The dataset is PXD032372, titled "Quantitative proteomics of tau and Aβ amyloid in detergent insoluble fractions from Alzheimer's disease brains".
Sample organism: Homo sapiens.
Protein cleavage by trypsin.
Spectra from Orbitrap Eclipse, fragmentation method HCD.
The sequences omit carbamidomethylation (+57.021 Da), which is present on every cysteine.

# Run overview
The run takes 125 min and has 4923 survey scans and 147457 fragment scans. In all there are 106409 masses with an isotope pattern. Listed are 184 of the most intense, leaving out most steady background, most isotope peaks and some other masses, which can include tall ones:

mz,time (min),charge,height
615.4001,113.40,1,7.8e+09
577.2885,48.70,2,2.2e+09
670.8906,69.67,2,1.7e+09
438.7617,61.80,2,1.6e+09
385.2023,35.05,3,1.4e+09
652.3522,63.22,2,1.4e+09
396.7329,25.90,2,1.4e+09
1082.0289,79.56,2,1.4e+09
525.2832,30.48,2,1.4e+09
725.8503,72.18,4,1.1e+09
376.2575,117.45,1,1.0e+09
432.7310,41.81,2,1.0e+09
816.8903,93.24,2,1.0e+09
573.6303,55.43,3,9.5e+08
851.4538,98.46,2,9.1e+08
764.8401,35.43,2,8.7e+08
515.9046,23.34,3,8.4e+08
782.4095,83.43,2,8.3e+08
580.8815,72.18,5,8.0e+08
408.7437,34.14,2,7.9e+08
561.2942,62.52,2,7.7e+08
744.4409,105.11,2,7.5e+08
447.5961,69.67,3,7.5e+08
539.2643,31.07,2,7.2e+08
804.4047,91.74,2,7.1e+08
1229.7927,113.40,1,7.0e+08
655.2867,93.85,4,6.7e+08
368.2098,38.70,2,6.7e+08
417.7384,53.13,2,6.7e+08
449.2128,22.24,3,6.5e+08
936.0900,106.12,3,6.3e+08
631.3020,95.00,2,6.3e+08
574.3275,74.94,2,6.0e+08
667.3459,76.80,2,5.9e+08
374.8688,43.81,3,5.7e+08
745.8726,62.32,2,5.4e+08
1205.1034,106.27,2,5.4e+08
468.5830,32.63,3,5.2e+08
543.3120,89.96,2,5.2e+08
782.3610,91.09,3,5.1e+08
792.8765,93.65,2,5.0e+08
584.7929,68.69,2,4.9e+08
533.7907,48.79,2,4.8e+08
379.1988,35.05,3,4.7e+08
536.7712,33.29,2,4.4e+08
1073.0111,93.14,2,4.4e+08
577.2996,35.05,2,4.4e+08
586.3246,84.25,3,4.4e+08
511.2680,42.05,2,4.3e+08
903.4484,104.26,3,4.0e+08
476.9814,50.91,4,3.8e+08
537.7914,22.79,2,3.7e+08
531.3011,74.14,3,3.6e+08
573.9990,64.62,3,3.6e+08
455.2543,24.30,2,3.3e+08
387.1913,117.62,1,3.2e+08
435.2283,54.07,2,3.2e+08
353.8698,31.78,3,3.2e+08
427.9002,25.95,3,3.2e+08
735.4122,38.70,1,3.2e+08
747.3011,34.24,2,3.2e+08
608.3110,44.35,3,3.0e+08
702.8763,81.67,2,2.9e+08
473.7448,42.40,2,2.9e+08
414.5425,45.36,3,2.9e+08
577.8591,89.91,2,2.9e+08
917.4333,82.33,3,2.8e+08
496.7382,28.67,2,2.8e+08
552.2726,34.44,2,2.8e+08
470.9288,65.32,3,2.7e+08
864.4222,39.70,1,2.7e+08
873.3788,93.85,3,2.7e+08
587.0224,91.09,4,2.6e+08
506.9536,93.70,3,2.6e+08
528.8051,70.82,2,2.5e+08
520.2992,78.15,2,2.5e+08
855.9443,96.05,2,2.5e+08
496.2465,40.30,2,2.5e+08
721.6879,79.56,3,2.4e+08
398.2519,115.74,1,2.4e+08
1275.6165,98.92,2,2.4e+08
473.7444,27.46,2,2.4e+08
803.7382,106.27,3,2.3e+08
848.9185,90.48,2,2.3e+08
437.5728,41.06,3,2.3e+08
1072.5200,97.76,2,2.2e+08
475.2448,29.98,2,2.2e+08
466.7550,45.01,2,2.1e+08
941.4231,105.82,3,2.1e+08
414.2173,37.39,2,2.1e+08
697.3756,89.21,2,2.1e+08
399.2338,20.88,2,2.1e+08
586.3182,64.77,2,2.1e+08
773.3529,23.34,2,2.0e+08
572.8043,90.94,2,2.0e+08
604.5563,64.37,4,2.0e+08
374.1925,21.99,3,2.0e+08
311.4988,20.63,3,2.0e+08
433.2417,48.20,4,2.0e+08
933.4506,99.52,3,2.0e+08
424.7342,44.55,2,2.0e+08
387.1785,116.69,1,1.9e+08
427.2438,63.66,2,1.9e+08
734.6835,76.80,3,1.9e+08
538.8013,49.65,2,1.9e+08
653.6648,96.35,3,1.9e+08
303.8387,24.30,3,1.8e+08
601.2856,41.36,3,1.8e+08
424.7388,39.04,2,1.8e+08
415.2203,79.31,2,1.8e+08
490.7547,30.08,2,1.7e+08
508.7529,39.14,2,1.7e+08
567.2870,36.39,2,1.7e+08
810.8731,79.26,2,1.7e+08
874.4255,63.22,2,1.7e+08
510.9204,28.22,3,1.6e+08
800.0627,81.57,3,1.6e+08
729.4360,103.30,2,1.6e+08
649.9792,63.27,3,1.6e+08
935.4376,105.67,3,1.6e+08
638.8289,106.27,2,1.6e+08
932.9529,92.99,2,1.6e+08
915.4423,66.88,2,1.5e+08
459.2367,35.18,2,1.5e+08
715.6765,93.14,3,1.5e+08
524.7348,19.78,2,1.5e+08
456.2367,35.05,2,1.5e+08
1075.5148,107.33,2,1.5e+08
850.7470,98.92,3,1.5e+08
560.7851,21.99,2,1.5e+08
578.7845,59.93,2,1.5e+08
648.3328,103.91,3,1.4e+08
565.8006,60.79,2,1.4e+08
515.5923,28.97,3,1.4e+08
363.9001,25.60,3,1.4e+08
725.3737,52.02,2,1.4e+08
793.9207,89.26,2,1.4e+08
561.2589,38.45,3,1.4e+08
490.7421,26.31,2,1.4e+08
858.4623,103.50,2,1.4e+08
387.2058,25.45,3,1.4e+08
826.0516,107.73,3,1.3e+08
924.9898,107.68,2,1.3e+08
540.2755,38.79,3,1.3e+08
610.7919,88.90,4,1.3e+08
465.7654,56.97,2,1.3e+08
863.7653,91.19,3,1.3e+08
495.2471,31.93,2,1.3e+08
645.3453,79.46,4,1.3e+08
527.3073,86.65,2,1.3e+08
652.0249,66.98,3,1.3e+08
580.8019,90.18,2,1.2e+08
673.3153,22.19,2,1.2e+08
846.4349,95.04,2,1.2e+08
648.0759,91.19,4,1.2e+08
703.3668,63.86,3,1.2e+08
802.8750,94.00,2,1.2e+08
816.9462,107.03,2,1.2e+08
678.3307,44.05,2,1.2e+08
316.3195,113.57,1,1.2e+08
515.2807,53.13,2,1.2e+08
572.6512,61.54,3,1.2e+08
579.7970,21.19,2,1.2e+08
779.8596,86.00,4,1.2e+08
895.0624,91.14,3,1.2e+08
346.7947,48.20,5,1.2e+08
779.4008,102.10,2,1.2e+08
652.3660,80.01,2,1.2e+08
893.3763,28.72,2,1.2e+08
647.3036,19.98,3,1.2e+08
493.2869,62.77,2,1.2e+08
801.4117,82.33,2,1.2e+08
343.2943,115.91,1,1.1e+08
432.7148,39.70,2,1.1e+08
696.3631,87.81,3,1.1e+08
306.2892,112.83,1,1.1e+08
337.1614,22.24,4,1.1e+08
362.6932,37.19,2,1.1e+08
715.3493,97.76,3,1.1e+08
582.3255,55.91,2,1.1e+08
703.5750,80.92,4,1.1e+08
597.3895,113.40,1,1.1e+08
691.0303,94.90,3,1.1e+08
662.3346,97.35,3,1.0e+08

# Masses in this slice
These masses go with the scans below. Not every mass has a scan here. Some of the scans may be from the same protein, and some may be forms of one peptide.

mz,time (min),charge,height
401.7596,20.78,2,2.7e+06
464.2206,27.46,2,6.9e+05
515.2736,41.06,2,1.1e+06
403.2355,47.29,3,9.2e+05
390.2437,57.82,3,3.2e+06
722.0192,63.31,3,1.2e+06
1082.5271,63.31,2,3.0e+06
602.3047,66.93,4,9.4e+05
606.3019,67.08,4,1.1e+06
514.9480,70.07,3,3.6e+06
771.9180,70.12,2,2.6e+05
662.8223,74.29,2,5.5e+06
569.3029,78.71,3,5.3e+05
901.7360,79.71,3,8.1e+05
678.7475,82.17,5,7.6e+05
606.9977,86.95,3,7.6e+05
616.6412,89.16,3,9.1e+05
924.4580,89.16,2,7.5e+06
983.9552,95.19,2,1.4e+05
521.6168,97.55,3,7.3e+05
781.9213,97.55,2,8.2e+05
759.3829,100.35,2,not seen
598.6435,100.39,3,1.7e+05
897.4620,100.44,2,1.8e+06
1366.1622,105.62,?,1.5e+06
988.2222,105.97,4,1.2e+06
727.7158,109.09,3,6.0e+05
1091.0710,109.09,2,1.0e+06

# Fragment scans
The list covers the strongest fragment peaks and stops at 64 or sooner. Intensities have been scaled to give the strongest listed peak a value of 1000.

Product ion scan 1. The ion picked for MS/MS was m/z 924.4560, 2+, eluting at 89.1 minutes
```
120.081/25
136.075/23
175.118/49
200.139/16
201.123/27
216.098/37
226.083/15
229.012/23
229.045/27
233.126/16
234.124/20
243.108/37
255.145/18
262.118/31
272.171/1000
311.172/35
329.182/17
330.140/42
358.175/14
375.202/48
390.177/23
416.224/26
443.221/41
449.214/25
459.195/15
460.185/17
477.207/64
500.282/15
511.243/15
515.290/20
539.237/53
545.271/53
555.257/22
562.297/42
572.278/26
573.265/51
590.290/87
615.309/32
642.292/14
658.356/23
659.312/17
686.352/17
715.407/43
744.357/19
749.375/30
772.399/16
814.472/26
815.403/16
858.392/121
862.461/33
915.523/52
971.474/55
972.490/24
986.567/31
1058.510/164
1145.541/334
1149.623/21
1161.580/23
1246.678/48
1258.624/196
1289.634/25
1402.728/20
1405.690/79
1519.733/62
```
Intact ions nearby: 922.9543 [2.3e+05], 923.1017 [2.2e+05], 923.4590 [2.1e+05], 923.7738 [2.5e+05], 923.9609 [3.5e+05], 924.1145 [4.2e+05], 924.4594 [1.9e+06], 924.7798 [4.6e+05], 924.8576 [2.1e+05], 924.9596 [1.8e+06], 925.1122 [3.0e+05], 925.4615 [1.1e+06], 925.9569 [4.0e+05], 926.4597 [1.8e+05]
Fragment annotation: y(1) +R (175.118), y(2) +P (272.171), y(4) +ID (500.282), y(5) +D (615.309), y(6) +E (744.357), y(7) +N (858.392), y(8) +I (971.474), y(9) +S (1058.510), y(10) +S (1145.541), y(11) +L (1258.624), y(12) +F (1405.690), y(13) +N (1519.733), b(2) +IS (201.123), b(3) +Q (329.182), b(4) +N (443.221), b(5) +F (590.290), y(2)-NH3 (255.145), y(14)-H2O(2+) (815.403), b(3)-H2O (311.172), b(5)-H2O (572.278), b(6)-NH3 (686.352), b(7)-H2O (772.399), a(5) (562.297), internal SQ (216.098), internal NF-CO (234.124), internal QN (243.108), internal NF (262.118), internal SQN (330.140), internal NFL (375.202), internal QNF (390.177), internal SQNF (477.207), imm(F) (120.081)
Suggested sequence: ISQNFLSSINEDIDPR
Chance of being right: 0.99

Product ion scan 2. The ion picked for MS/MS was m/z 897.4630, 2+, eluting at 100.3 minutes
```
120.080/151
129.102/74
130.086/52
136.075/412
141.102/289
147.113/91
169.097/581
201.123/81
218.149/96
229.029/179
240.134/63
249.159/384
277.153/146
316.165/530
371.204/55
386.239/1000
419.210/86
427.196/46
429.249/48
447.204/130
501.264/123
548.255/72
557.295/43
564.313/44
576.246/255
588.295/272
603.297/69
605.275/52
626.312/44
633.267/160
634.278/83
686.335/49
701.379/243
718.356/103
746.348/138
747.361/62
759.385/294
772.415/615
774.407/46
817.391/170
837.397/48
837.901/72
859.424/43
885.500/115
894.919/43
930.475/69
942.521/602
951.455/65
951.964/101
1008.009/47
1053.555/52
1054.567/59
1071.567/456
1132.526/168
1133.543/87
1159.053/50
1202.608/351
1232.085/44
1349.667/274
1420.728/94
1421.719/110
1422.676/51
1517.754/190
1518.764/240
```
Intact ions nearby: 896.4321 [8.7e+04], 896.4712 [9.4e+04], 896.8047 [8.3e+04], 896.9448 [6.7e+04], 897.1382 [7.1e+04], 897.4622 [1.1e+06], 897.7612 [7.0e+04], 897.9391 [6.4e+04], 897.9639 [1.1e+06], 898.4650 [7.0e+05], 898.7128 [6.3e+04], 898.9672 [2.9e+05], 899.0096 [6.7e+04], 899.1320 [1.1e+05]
Fragment annotation: y(1) +K (147.113), y(2) +A (218.149), y(4) +PA (386.239), y(5) +D (501.264), y(6) +S (588.295), y(7) +L (701.379), y(8) +A (772.415), y(9) +I (885.500), y(10) +G (942.521), y(11) +E (1071.567), y(12) +M (1202.608), y(13) +F (1349.667), y(15) +PA (1517.754), y(15)(2+) (759.385), b(2) +LY (277.153), y(1)-H2O (129.102), y(1)-NH3 (130.086), y(2)-NH3 (201.123), y(11)-H2O (1053.555), a(2) (249.159), internal PA-CO (141.102), internal PA (169.097), internal PAA (240.134), internal PAF (316.165), internal PAFM (447.204), internal PAFME (576.246), internal PAFMEG (633.267), imm(F) (120.080), imm(Y) (136.075), y(11)-H2O iso1 (1054.567), y(15) iso1 (1518.764)
Suggested sequence: LYPAFMEGIALSDPAAK
Chance of being right: 0.99

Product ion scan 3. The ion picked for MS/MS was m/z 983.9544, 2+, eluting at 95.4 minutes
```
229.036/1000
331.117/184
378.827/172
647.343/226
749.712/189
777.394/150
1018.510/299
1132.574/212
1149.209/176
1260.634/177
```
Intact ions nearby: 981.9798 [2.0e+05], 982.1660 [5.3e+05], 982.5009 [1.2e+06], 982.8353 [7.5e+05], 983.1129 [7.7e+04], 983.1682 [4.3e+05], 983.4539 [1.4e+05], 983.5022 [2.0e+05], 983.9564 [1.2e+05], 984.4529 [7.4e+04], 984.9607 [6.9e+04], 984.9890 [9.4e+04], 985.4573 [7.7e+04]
Fragment annotation: y(6) (647.343), y(9) +ELE (1018.510), y(11) +EI (1260.634)
Suggested sequence: WDEEFEIELEGSQSLR
Chance of being right: 0.60

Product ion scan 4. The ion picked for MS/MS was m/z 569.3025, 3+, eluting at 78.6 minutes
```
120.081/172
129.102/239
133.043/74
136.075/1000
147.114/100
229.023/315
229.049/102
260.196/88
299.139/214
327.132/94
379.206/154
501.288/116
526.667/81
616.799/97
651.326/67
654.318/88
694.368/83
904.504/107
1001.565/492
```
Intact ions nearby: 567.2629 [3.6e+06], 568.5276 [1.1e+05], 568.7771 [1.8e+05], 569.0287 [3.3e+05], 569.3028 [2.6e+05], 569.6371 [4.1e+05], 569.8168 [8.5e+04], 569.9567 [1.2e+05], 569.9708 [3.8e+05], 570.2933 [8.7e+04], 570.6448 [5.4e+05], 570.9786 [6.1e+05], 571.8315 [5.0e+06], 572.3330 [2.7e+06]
Fragment annotation: y(1) +K (147.114), y(2) +L (260.196), y(6) (694.368), y(8) +PI (904.504), y(9) +P (1001.565), y(9)(2+) (501.288), b(2) +YY (327.132), y(1)-H2O (129.102), a(2) (299.139), internal LQH (379.206), imm(F) (120.081), imm(Y) (136.075)
Suggested sequence: YYLQHPPISFAELK
Chance of being right: 0.90

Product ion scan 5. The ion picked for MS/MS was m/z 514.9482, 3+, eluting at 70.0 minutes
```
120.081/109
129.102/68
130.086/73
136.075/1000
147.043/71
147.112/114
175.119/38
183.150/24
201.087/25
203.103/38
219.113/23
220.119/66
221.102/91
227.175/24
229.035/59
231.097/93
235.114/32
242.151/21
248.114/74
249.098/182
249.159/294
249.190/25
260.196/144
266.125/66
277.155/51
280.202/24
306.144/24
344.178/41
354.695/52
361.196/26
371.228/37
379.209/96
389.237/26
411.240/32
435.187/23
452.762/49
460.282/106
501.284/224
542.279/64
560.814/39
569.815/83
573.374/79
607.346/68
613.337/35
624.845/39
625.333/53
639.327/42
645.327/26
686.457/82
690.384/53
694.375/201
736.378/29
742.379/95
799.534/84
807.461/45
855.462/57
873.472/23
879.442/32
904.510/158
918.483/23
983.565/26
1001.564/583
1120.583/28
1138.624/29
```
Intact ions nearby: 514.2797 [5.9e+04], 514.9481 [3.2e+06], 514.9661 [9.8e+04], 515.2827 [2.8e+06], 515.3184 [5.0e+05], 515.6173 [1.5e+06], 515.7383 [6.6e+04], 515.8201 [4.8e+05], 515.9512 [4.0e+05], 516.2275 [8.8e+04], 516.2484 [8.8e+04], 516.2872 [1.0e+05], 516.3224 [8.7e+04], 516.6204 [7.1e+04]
Relative to scan 4, the neutral mass is about 163.06 Da lighter. Shared peaks include scan 4's y(1), y(2), y(6), y(8), y(9) and y(9)(2+).
Fragment annotation: y(1) +K (147.112), y(2) +L (260.196), y(3) +E (389.237), y(4) +A (460.282), y(5) +F (607.346), y(6) +S (694.375), y(7) +I (807.461), y(8) +P (904.510), y(8)(2+) (452.762), y(9) +P (1001.564), y(9)(2+) (501.284), y(10) +H (1138.624), y(10)(2+) (569.815), y(12)(2+) +LQ (690.384), b(2) +YL (277.155), b(4) +QH (542.279), b(5) +P (639.327), b(6) +P (736.378), y(1)-H2O (129.102), y(1)-NH3 (130.086), y(3)-H2O (371.228), y(9)-H2O (983.565), y(10)-H2O(2+) (560.814), y(11)-H2O(2+) (624.845), y(11)-NH3(2+) (625.333), b(8)-H2O (918.483), a(2) (249.159), internal AE (201.087), internal FA (219.113), internal LQ (242.151), internal QH (266.125), internal SFA (306.144), internal LQH (379.209), internal SFAE (435.187), internal PPISFA (613.337), internal PISFAE (645.327), imm(F) (120.081), imm(Y) (136.075)
Suggested sequence: YLQHPPISFAELK
Chance of being right: 0.99

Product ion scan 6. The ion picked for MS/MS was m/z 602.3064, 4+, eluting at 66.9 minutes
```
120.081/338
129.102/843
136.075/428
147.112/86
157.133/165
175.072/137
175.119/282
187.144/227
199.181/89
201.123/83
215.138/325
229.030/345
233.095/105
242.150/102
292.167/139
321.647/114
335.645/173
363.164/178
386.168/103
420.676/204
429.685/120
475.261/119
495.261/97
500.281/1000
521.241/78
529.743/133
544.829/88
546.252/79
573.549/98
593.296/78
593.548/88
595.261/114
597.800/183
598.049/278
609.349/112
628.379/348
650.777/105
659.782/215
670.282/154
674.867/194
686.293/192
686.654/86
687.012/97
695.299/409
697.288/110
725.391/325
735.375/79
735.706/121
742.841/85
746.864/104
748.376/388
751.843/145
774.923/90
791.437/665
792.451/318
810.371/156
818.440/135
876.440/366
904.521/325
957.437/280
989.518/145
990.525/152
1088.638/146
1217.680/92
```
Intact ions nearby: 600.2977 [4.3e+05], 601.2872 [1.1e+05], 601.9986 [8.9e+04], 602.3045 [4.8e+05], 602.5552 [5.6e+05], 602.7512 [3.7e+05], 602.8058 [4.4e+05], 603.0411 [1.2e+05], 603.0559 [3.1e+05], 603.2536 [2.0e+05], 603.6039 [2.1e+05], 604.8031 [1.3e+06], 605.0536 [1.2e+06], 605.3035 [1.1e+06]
Fragment annotation: y(1) +R (175.119), y(4) +PID (500.281), y(5) +K (628.379), y(6) +Y (791.437), y(7) +L (904.521), y(9) +AL (1088.638), y(9)(2+) (544.829), y(10) +E (1217.680), y(10)(2+) (609.349), y(11)(2+) +M (674.867), y(12)(2+) +T (725.391), y(13)(2+) +V (774.923), y(14)(2+) +S (818.440), y(19)(3+) (735.375), y(20)(4+) +S (573.549), b(6) (670.282), b(6)(2+) (335.645), b(7)(2+) +T (386.168), b(8)(2+) +S (429.685), b(9) +V (957.437), b(10)(2+) +T (529.743), b(11)(2+) +M (595.261), b(12)(2+) +E (659.782), b(13)(2+) +A (695.299), b(14)(2+) +L (751.843), b(8)-H2O(2+) (420.676), b(12)-H2O(2+) (650.777), b(13)-H2O(2+) (686.293), b(14)-H2O(2+) (742.841), a(2) (175.072), p-H2O(4+) (597.800), p-NH3(4+) (598.049), internal VT (201.123), internal TM (233.095), internal YK (292.167), imm(Y) (136.075), y(19)(3+) iso1 (735.706)
Suggested sequence: DSKDSHTSVTMEALLYKPIDR
Chance of being right: 0.99
Likely also present: TLIQCLGSVGR, 2+, precursor 602.33. Ions: b(2) (215.138), y(5) (475.261), y(7) (748.376), y(8) (876.440), y(9) (989.518)

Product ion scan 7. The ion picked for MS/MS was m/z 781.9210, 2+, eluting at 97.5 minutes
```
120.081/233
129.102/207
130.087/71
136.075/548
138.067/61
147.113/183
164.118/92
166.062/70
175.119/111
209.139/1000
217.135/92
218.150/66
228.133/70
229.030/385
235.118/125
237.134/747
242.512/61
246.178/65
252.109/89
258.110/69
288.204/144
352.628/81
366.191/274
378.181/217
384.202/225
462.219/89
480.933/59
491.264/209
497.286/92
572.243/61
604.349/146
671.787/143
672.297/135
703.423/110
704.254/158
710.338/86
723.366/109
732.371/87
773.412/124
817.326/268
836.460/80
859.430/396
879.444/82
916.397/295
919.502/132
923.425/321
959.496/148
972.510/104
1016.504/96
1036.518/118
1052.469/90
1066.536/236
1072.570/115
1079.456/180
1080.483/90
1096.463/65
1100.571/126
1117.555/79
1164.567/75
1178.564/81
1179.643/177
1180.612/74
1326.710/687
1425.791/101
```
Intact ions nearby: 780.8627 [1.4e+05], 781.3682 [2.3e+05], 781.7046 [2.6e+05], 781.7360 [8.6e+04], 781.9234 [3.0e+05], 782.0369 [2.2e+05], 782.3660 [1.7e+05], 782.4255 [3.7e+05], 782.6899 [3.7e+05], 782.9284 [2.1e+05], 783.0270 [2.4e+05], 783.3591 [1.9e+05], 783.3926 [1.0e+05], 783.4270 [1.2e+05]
Fragment annotation: y(1) +K (147.113), y(2) +A (218.150), y(3) +C (378.181), y(4) +L (491.264), y(5) +L (604.349), y(6) +V (703.423), y(8) +TD (919.502), y(10) +LF (1179.643), y(11) +F (1326.710), y(12) +V (1425.791), b(2) +HV (237.134), b(3) +F (384.202), b(4) +L (497.286), b(8) (959.496), b(9) +L (1072.570), y(1)-H2O (129.102), y(1)-NH3 (130.087), b(3)-H2O (366.191), a(2) (209.139), p-NH3(2+) (773.412), imm(F) (120.081)
Suggested sequence: HVFLFTDVLLCAK
Chance of being right: 0.99
Likely also present: HNYECLVYVQLPFM(ox)EDLR, 3+, precursor 781.37. Ions: y(1) (175.119), b(2) (252.109), y(2) (288.204), b(6) (817.326), b(7) (916.397), y(7) (923.425), y(8) (1036.518), b(8) (1079.456), y(9) (1164.567)

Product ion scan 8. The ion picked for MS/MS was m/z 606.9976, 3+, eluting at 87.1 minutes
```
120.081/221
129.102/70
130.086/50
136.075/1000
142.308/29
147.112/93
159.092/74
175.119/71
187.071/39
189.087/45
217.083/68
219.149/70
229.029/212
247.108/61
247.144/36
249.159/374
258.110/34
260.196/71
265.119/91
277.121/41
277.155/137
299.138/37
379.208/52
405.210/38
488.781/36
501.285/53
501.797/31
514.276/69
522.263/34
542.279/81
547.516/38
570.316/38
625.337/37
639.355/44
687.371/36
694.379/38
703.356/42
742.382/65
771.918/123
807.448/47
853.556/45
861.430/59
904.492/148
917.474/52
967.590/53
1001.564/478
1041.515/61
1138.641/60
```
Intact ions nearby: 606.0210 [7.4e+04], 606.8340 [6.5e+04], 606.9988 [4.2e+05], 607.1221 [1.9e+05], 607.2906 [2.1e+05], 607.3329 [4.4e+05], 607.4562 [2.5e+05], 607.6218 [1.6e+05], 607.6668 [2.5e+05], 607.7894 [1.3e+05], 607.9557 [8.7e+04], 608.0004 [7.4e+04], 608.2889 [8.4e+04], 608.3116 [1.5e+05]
Compared with scan 4, this peptide measures about 113.09 Da heavier. The peaks in common include that scan's y(1), y(2), y(6), y(9) and y(9)(2+).
Fragment annotation: y(1) +K (147.112), y(2) +L (260.196), y(6) (694.379), y(7) +I (807.448), y(9) +PP (1001.564), y(9)(2+) (501.285), y(10) +H (1138.641), y(13)(2+) +YLQ (771.918), b(2) +LY (277.155), y(1)-H2O (129.102), y(1)-NH3 (130.086), y(11)-NH3(2+) (625.337), a(2) (249.159), internal LQH (379.208), internal YLQ (405.210), imm(F) (120.081), imm(Y) (136.075)
Suggested sequence: LYYLQHPPISFAELK
Chance of being right: 0.99

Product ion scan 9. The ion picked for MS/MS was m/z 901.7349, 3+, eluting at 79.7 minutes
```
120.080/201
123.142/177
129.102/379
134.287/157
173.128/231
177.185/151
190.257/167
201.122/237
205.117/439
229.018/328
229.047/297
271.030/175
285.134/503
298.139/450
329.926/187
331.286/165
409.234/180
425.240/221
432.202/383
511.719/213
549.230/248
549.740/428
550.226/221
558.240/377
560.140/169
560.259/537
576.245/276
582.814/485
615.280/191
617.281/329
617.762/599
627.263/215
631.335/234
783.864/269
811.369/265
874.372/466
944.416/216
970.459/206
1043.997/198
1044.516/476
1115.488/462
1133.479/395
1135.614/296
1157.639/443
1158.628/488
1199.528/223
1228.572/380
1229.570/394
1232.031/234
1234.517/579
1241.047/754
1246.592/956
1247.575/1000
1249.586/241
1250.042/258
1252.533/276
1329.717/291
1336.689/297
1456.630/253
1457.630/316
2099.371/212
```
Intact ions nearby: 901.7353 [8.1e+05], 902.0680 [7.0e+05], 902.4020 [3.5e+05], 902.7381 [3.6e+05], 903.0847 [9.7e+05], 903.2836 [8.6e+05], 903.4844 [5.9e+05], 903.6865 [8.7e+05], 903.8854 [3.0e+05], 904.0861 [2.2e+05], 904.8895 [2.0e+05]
Fragment annotation: y(2) +VS (205.117), y(5) +N(deam)ET (550.226), y(13) (1457.630), b(2) +FH (285.134), b(3) +F (432.202), b(4) +Q (560.259), b(5) +G (617.281), b(7) +PC (874.372), b(10) +GTT (1133.479), b(11) +L (1246.592), b(17)(2+) (944.416), b(21)(2+) (1199.528), b(22)(2+) +T (1250.042), b(10)-H2O (1115.488), b(10)-H2O(2+) (558.240), b(11)-H2O (1228.572), b(11)-NH3(2+) (615.280), b(22)-H2O(2+) (1241.047), internal PEA (298.139), imm(F) (120.080), b(11)-H2O iso1 (1229.570)
Suggested sequence: FHFQGPCGTTLPEALACHEN(deam)ETVS
Chance of being right: 0.50
Also possible: FHFQGPCGTTLPEALACHENETVS with an M+1 precursor (confidence 0.30)

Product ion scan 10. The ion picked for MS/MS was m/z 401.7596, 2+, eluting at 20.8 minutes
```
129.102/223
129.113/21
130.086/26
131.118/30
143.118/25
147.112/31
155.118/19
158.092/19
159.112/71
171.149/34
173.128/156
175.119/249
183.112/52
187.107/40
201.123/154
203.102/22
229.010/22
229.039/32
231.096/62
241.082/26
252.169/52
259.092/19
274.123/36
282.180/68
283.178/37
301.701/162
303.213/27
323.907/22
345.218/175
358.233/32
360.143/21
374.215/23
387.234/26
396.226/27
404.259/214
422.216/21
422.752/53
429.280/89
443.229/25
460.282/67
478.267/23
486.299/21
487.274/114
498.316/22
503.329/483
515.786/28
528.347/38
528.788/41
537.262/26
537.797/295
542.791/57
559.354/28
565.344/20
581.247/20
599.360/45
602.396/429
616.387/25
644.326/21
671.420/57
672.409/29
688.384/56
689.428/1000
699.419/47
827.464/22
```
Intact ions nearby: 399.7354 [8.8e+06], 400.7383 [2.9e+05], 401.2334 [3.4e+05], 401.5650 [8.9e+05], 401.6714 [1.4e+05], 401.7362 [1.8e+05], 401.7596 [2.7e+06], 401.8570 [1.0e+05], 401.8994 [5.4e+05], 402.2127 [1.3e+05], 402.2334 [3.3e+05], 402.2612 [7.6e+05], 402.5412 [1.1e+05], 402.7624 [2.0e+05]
Fragment annotation: y(1) +R (175.119), y(2) +K (303.213), y(3) +T (404.259), y(4) +V (503.329), y(4)(2+) (252.169), y(5) +V (602.396), y(5)(2+) (301.701), y(6) +S (689.428), y(6)(2+) (345.218), b(2) +IS (201.123), y(1)-NH3 (158.092), y(3)-NH3 (387.234), y(4)-NH3 (486.299), y(6)-H2O (671.420), y(6)-NH3 (672.409), b(2)-H2O (183.112), b(3)-H2O (282.180), a(2) (173.128), internal SV-CO (159.112), internal SV (187.107), imm(R) (129.113)
Suggested sequence: ISVVTKR
Chance of being right: 0.99

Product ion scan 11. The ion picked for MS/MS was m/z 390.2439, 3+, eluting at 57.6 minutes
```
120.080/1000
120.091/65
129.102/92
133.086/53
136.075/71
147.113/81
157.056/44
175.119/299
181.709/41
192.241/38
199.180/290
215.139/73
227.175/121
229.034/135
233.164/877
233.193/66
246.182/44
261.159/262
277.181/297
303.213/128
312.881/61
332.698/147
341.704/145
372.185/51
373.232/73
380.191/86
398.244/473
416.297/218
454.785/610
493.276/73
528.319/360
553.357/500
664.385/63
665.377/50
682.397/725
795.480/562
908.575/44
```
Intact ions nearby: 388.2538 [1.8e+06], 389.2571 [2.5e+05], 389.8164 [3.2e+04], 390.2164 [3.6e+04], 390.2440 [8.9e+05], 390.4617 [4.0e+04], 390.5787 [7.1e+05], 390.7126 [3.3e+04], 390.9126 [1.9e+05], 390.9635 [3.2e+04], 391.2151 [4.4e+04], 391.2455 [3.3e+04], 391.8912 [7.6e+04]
Fragment annotation: y(1) +R (175.119), y(2) +K (303.213), y(3) +L (416.297), y(4) +H (553.357), y(4)(2+) (277.181), y(5) +E (682.397), y(5)(2+) (341.704), y(6) +L (795.480), y(6)(2+) (398.244), y(7) +L (908.575), y(7)(2+) (454.785), y(8)(2+) +F (528.319), b(2) +LF (261.159), y(5)-H2O (664.385), y(5)-NH3 (665.377), y(5)-H2O(2+) (332.698), a(2) (233.164), internal LL-CO (199.180), internal LL (227.175), internal LEH (380.191), internal LLEH (493.276), imm(F) (120.080)
Suggested sequence: LFLLEHLKR
Chance of being right: 0.99

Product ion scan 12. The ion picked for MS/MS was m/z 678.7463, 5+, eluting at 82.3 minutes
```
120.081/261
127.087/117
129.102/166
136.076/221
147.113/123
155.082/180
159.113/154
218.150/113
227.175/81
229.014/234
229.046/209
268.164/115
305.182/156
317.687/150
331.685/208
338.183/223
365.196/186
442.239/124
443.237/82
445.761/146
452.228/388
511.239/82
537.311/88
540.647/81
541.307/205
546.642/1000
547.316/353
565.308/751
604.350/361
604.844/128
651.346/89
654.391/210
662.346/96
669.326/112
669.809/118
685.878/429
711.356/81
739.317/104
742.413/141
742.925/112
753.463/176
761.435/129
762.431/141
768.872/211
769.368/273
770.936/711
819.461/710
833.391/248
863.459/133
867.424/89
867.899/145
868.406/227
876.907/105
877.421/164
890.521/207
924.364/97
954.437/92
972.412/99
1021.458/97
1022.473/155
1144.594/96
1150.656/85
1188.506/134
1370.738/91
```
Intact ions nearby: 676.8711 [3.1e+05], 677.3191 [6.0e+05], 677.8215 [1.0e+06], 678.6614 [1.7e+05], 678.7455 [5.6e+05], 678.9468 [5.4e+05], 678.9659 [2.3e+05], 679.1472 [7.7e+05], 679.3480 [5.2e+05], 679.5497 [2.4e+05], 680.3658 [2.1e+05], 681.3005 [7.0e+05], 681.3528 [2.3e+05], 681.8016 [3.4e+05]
Fragment annotation: y(1) +K (147.113), y(2) +A (218.150), y(3) +S (305.182), y(4) +H (442.239), y(5) +V (541.307), y(6) +I (654.391), y(7) +V (753.463), y(8) +H (890.521), y(8)(2+) (445.761), y(10) +FL (1150.656), y(11)(2+) +G (604.350), y(12) +Y (1370.738), y(12)(2+) (685.878), y(13)(2+) +L (742.413), y(14)(2+) +G (770.936), y(15)(2+) +P (819.461), y(15)(3+) (546.642), b(3) +TVH (338.183), b(4) +N (452.228), b(5) +I (565.308), b(6)(2+) +P (331.685), b(7) +V (761.435), b(13)(2+) (711.356), b(14)(2+) +D (768.872), b(15)(2+) +E (833.391), b(16)(2+) +S (876.907), y(1)-H2O (129.102), y(14)-NH3(2+) (762.431), b(16)-H2O(2+) (867.899), b(16)-NH3(2+) (868.406), a(5) (537.311), internal PG-CO (127.087), internal PG (155.082), internal PGL (268.164), imm(F) (120.081), imm(Y) (136.076), b(14)(2+) iso1 (769.368)
Suggested sequence: TVHNIPVTSNKDDDESPGLYGFLHVIVHSAK
Chance of being right: 0.99

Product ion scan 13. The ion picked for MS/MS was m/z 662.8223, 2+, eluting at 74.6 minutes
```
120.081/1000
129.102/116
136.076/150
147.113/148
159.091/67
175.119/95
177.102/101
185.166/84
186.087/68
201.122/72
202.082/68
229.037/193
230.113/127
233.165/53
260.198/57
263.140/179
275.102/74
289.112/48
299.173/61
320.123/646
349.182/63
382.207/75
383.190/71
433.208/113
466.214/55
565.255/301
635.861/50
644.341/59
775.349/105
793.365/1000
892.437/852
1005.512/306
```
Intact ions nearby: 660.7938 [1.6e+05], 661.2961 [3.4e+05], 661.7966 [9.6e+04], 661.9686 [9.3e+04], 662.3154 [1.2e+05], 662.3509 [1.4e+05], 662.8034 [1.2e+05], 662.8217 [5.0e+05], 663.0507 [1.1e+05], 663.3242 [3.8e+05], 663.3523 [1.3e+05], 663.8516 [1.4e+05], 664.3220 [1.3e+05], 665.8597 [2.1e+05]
Fragment annotation: y(1) +R (175.119), y(3) +SS (349.182), y(5) +SE (565.255), y(7) +EV (793.365), y(8) +V (892.437), y(9) +L (1005.512), b(3) +DGF (320.123), b(4) +L (433.208), y(7)-H2O (775.349), imm(F) (120.081)
Suggested sequence: DGFLVEVSESSR
Chance of being right: 0.99

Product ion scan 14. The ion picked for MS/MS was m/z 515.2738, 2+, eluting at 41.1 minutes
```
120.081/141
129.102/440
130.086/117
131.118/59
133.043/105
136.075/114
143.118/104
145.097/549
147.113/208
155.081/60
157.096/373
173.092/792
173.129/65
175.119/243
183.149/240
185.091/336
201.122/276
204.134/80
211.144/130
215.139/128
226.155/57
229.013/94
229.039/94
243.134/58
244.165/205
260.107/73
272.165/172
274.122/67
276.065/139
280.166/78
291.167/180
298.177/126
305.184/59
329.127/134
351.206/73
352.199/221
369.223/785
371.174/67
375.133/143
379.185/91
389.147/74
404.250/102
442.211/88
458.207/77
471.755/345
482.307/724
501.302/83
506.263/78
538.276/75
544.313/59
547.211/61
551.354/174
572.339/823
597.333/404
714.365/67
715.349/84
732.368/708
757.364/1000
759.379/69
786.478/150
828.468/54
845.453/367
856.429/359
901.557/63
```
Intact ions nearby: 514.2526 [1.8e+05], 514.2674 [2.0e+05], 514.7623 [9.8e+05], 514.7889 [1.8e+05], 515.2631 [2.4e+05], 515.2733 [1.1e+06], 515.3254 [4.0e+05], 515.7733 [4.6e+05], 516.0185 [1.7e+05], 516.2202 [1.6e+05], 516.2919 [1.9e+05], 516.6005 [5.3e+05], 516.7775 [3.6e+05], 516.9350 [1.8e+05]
Fragment annotation: y(1) +K (147.113), y(2) +G (204.134), y(3) +S (291.167), y(4) +L (404.250), y(6) +PA (572.339), y(7) +C (732.368), y(8) +I (845.453), y(9)(2+) +P (471.755), b(2) +SP (185.091), b(3) +I (298.177), b(4) +C (458.207), y(1)-H2O (129.102), y(1)-NH3 (130.086), y(7)-H2O (714.365), y(7)-NH3 (715.349), b(3)-H2O (280.166), a(2) (157.096), p-H2O(2+) (506.263), internal CPA (329.127), internal PIC (371.174), internal ICPA (442.211), imm(C(cam)) (133.043)
Suggested sequence: SPICPALSGK
Chance of being right: 0.99
Likely also present: TAVCDIPPR, 2+, precursor 514.76. Ions: b(2) (173.092), y(1) (175.119), y(3) (369.223), y(4) (482.307), y(5) (597.333), y(6) (757.364), y(7) (856.429)

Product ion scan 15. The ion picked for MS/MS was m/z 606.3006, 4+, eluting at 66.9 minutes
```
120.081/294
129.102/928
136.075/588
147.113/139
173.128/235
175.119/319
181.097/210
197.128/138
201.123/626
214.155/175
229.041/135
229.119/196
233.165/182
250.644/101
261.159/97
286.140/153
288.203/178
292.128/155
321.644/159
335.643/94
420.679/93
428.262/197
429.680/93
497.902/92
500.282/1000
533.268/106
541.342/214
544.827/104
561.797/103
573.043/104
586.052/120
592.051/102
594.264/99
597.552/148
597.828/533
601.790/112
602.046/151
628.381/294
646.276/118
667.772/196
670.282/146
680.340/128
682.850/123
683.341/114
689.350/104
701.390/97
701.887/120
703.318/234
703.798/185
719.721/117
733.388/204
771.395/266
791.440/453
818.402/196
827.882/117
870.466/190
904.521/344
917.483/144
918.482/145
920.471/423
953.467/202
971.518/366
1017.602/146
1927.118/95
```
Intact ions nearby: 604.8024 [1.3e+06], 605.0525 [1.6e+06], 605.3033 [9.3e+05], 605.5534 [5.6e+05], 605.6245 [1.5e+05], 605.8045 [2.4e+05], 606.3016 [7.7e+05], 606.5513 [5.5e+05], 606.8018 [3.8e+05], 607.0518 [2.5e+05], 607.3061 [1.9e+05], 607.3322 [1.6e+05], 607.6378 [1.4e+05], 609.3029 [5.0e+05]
Against scan 6, the neutral mass is about 15.98 Da heavier. The peaks in common include scan 6's b(6)(2+), b(8)(2+), y(1), y(4), y(5), y(6), y(7) and y(9)(2+). Moved by the same mass, divided by the ion's charge: that scan's b(12)(2+) to 667.772, y(12)(2+) to 733.388.
Fragment annotation: y(1) +R (175.119), y(4) +PID (500.282), y(4)(2+) (250.644), y(5) +K (628.381), y(6) +Y (791.440), y(7) +L (904.521), y(8) +L (1017.602), y(9)(2+) +A (544.827), y(12)(2+) +TM(ox)E (733.388), b(6) (670.282), b(6)(2+) (335.643), b(8)(2+) +TS (429.680), b(12)(2+) (667.772), y(12)-CH4SO(2+) (701.390), b(8)-H2O(2+) (420.679), p-NH3(4+) (602.046), imm(Y) (136.075), y(12)-CH4SO(2+) iso1 (701.887)
Suggested sequence: DSKDSHTSVTM(ox)EALLYKPIDR
Chance of being right: 0.98

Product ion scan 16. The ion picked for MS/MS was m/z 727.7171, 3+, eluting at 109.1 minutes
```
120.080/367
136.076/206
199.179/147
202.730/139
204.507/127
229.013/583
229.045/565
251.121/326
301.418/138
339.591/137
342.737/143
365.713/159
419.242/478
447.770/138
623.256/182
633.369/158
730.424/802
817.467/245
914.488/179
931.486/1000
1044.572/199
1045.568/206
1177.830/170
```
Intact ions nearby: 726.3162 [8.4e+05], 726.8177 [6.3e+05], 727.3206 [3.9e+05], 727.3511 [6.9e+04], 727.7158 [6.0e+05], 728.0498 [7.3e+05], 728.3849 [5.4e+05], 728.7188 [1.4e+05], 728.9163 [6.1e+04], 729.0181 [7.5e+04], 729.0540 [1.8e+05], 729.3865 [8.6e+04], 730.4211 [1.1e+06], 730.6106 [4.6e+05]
Fragment annotation: y(3) +PFR (419.242), y(5) +TI (633.369), y(6) +P (730.424), y(6)(2+) (365.713), y(7) +S (817.467), y(8) +N (931.486), y(9) +L (1044.572), y(8)-NH3 (914.488), a(2) (251.121), imm(F) (120.080), y(9) iso1 (1045.568)
Suggested sequence: MFENEFLLLLNSPTIPFR
Chance of being right: 0.90

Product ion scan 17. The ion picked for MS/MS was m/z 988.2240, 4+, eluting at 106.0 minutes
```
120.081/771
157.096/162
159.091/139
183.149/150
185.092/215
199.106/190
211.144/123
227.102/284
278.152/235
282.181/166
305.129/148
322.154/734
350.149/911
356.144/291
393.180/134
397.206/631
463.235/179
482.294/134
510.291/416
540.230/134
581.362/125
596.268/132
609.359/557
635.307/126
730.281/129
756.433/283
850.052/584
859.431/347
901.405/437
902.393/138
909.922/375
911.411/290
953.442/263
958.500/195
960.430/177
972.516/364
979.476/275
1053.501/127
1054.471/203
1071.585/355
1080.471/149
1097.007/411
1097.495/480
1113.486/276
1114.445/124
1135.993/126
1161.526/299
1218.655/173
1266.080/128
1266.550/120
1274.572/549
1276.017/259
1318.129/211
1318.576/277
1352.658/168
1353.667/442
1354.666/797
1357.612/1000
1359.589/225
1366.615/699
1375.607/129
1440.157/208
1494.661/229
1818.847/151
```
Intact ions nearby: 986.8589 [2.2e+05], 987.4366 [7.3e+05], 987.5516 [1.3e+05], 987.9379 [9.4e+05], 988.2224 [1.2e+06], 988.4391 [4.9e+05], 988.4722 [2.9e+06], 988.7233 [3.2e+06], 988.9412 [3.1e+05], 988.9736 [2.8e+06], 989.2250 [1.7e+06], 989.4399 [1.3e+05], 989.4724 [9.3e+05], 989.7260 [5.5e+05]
Fragment annotation: y(2) +MK (278.152), y(3) +D (393.180), y(5) +LE (635.307), y(7) +HE (901.405), y(9) +PD (1113.486), y(11) +PF (1357.612), y(12) +H (1494.661), y(15) +PQV (1818.847), y(15)(2+) (909.922), y(16)(2+) +S (953.442), y(19)(2+) +SEA (1097.007), y(20)(2+) +E (1161.526), y(22)(2+) +PE (1274.572), y(22)(3+) (850.052), y(24)(2+) +PS (1366.615), y(24)(3+) (911.411), y(25)(2+) +F (1440.157), y(25)(3+) (960.430), b(2) +WY (350.149), b(3) +I (463.235), b(7) (859.431), b(8) +L (972.516), b(9) +V (1071.585), b(10) +F (1218.655), a(2) (322.154), internal PS-CO (157.096), internal IP-CO (183.149), internal PS (185.092), internal PE-CO (199.106), internal IP (211.144), internal PE (227.102), internal PLA (282.181), internal PEE (356.144), internal PLAD (397.206), internal PLADL (510.291), internal PSPEE (540.230), internal PLADLV (609.359), imm(F) (120.081), imm(W) (159.091)
Suggested sequence: WYIPLADLVFPSPEESEASPQVHPFPDHELEDMK
Chance of being right: 0.99

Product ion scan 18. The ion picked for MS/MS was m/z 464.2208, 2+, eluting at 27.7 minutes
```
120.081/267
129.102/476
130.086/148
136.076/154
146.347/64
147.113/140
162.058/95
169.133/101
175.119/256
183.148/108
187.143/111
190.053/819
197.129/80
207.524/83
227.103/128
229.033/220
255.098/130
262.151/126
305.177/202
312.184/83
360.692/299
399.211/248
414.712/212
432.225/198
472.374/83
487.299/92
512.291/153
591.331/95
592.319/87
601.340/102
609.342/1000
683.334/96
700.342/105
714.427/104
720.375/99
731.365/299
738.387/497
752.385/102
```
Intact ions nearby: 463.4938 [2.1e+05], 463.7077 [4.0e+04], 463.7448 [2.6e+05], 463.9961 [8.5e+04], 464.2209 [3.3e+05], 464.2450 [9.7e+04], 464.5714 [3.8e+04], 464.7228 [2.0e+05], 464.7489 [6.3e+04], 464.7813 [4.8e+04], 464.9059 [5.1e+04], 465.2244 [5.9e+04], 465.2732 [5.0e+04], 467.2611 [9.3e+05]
Fragment annotation: y(1) +R (175.119), y(2) +H (312.184), y(3) +S (399.211), y(4) +L (512.291), y(5) +P (609.342), y(5)(2+) (305.177), y(6) +E (738.387), b(1) +(ac)-M(ox) (190.053), y(5)-H2O (591.331), y(5)-NH3 (592.319), y(6)-H2O (720.375), y(6)-H2O(2+) (360.692), b(2)-CH4SO (255.098), a(1) (162.058), internal EP (227.103)
Suggested sequence: (ac)-M(ox)EPLSHR
Chance of being right: 0.99

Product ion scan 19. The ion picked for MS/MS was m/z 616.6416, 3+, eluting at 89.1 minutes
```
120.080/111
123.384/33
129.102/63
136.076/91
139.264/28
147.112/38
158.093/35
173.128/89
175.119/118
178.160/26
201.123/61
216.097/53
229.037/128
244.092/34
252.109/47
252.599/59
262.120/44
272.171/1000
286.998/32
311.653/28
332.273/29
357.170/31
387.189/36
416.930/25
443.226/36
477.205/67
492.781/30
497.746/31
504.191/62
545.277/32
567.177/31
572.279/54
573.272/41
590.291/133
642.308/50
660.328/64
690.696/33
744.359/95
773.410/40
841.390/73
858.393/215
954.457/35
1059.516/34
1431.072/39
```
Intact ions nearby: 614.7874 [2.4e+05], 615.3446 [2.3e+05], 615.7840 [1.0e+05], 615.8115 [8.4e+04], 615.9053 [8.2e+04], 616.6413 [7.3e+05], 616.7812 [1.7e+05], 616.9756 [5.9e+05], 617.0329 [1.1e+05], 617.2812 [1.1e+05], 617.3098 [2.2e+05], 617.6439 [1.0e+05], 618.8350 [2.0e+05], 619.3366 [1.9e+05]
The same neutral mass as scan 1, at another charge and at about the same time. The peaks in common include that scan's b(2), b(4), b(5), y(1), y(2) and y(7).
Fragment annotation: y(1) +R (175.119), y(2) +P (272.171), y(7) (858.393), y(10)(2+) +SSI (573.272), b(2) +IS (201.123), b(4) +QN (443.226), b(5) +F (590.291), y(1)-NH3 (158.093), y(8)-NH3 (954.457), b(5)-H2O (572.279), a(2) (173.128), internal SQ (216.097), internal NE (244.092), internal NF (262.120), internal SQNF (477.205), imm(F) (120.080)
Suggested sequence: ISQNFLSSINEDIDPR
Chance of being right: 0.99

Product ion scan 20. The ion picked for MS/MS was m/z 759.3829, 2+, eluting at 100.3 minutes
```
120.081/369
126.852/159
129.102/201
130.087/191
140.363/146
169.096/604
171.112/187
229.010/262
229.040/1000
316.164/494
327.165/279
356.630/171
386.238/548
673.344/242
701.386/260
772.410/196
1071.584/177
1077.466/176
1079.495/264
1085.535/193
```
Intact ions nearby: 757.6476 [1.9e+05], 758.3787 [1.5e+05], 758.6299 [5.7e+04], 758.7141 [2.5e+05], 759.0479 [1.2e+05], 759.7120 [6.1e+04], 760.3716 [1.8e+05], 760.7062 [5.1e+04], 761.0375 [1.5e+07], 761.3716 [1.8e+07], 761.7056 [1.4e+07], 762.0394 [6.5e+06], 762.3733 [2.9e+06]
Relative to scan 2, the neutral mass is about 276.16 Da lighter. Shared peaks include that scan's y(4), y(7), y(8) and y(11).
Fragment annotation: y(4) (386.238), y(7) +LSD (701.386), y(8) +A (772.410), y(11) +EGI (1071.584), b(2) +PA (169.096), b(3) +F (316.164), y(1)-H2O (129.102), y(1)-NH3 (130.087), internal GI (171.112), imm(F) (120.081)
Suggested sequence: PAFMEGIALSDPAAK
Chance of being right: 0.90

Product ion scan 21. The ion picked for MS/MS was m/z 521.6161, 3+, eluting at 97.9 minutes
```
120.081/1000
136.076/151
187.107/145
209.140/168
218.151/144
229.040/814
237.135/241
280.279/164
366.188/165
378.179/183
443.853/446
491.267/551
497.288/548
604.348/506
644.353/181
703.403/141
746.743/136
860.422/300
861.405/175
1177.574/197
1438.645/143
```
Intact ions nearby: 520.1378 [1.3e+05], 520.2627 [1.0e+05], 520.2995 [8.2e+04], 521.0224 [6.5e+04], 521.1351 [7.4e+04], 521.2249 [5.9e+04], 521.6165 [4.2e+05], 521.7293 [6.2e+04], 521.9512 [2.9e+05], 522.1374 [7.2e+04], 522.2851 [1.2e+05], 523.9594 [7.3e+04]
The same neutral mass as scan 7, at another charge and at about the same time. The peaks in common include scan 7's b(2), b(4), y(2), y(3), y(4) and y(5).
Fragment annotation: y(2) +AK (218.151), y(3) +C (378.179), y(4) +L (491.267), y(5) +L (604.348), b(2) +HV (237.135), b(4) +FL (497.288), b(5) +F (644.353), b(7) +TD (860.422), b(3)-H2O (366.188), a(2) (209.140), imm(F) (120.081)
Suggested sequence: HVFLFTDVLLCAK
Chance of being right: 0.99

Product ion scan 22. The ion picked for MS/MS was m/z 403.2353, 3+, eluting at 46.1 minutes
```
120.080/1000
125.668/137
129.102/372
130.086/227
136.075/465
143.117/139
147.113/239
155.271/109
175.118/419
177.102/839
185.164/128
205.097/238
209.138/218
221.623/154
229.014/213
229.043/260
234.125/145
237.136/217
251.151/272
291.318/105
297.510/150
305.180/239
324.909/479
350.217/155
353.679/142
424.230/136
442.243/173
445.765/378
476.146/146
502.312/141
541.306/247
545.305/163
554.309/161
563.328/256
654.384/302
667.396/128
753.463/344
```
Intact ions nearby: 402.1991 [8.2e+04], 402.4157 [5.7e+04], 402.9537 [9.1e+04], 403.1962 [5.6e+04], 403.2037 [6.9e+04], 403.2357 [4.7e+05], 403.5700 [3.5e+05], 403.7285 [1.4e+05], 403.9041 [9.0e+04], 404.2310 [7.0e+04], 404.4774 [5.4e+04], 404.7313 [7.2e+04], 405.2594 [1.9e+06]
Compared with scan 12, this peptide measures about 2182.01 Da lighter. Recurring here: scan 12's y(1), y(3), y(4), y(5), y(6), y(7) and y(8)(2+).
Fragment annotation: y(1) +K (147.113), y(3) +SA (305.180), y(4) +H (442.243), y(4)(2+) (221.623), y(5) +V (541.306), y(6) +I (654.384), y(7) +V (753.463), y(8)(2+) +H (445.765), y(8)(3+) (297.510), y(9)(2+) +L (502.312), b(2) +GF (205.097), b(5) +LHV (554.309), b(6) +I (667.396), y(1)-H2O (129.102), y(1)-NH3 (130.086), y(4)-H2O (424.230), a(2) (177.102), internal HV-CO (209.138), internal HV (237.136), internal LH (251.151), internal LHV (350.217), imm(F) (120.080)
Suggested sequence: GFLHVIVHSAK
Chance of being right: 0.99

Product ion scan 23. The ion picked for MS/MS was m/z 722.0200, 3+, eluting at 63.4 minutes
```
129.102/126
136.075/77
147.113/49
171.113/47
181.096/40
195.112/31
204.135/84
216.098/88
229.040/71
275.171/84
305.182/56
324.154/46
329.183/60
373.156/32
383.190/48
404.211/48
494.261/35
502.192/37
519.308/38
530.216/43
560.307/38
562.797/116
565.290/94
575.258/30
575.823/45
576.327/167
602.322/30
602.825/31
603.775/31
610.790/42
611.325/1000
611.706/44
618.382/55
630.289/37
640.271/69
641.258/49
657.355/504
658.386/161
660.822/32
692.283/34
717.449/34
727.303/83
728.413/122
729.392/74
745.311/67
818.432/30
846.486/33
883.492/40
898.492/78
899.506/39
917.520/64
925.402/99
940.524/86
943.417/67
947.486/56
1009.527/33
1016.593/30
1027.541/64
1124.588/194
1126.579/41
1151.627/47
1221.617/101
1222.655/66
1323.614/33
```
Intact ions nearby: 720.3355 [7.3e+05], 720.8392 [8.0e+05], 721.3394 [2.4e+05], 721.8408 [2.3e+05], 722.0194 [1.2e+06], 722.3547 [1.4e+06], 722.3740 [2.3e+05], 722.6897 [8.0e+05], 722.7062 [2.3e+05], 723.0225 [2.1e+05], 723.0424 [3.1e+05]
Fragment annotation: y(1) +K (147.113), y(2) +G (204.135), y(3) +A (275.171), y(4) +E (404.211), y(6) +GV (560.307), y(7) +P (657.355), y(7)(2+) (329.183), y(10) +GLA (898.492), y(11) +E (1027.541), y(12) +P (1124.588), y(12)(2+) (562.797), y(13)(2+) +P (611.325), b(2) +SQ (216.098), b(6) (502.192), b(9) +GVS (745.311), b(11) +PT (943.417), y(1)-H2O (129.102), y(11)-H2O (1009.527), y(13)-H2O(2+) (602.322), y(13)-NH3(2+) (602.825), b(8)-H2O (640.271), b(8)-NH3 (641.258), b(9)-H2O (727.303), b(11)-H2O (925.402), internal GL (171.113), internal PP (195.112), internal PPE (324.154), internal SPTP (383.190), internal PPEGL (494.261)
Suggested sequence: SQGGGDGVSPTPPEGLAPGVEAGK
Chance of being right: 0.99

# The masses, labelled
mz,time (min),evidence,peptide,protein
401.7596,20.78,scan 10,ISVVTKR,ABR
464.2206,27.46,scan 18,(ac)-M(ox)EPLSHR,ABR
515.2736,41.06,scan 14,SPICPALSGK,SIRT5
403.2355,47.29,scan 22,GFLHVIVHSAK,ABR
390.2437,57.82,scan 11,LFLLEHLKR,ABR
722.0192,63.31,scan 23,SQGGGDGVSPTPPEGLAPGVEAGK,ABR
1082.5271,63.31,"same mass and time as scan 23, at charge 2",SQGGGDGVSPTPPEGLAPGVEAGK,ABR
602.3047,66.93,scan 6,DSKDSHTSVTMEALLYKPIDR,ABR
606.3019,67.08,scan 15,DSKDSHTSVTM(ox)EALLYKPIDR,ABR
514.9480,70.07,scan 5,YLQHPPISFAELK,ABR
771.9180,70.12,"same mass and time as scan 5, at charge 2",YLQHPPISFAELK,ABR
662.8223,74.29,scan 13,DGFLVEVSESSR,ABR
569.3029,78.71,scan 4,YYLQHPPISFAELK,ABR
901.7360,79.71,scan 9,FHFQGPCGTTLPEALACHEN(deam)ETVS (uncertain),"SIRT5, if the peptide is right"
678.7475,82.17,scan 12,TVHNIPVTSNKDDDESPGLYGFLHVIVHSAK,ABR
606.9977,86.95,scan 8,LYYLQHPPISFAELK,ABR
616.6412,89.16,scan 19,ISQNFLSSINEDIDPR,ABR
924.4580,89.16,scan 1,ISQNFLSSINEDIDPR,ABR
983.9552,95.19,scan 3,WDEEFEIELEGSQSLR (uncertain),"ABR, if the peptide is right"
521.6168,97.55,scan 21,HVFLFTDVLLCAK,ABR
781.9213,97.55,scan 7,HVFLFTDVLLCAK,ABR
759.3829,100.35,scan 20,PAFMEGIALSDPAAK,ABR
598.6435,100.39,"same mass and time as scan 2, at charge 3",LYPAFMEGIALSDPAAK,ABR
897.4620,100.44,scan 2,LYPAFMEGIALSDPAAK,ABR
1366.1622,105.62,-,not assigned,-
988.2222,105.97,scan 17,WYIPLADLVFPSPEESEASPQVHPFPDHELEDMK,ABR
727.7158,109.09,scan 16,MFENEFLLLLNSPTIPFR,ABR
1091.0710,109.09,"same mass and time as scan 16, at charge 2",MFENEFLLLLNSPTIPFR,ABR

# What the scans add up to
- Scans 1, 2, 4, 5, 6, 7, 8, 10, 11, 12, 13, 15, 16, 17, 18, 19, 20, 21, 22 and 23: 17 peptides of Active breakpoint cluster region-related protein (ABR, Q12979). These scans cover residues 1-7, 64-87, 222-242, 273-288, 305-316, 320-332, 348-381, 411-428, 484-514, 649-655, 737-753, 773-781 and 835-849 of its 859 residues. Scan 3 may belong here too.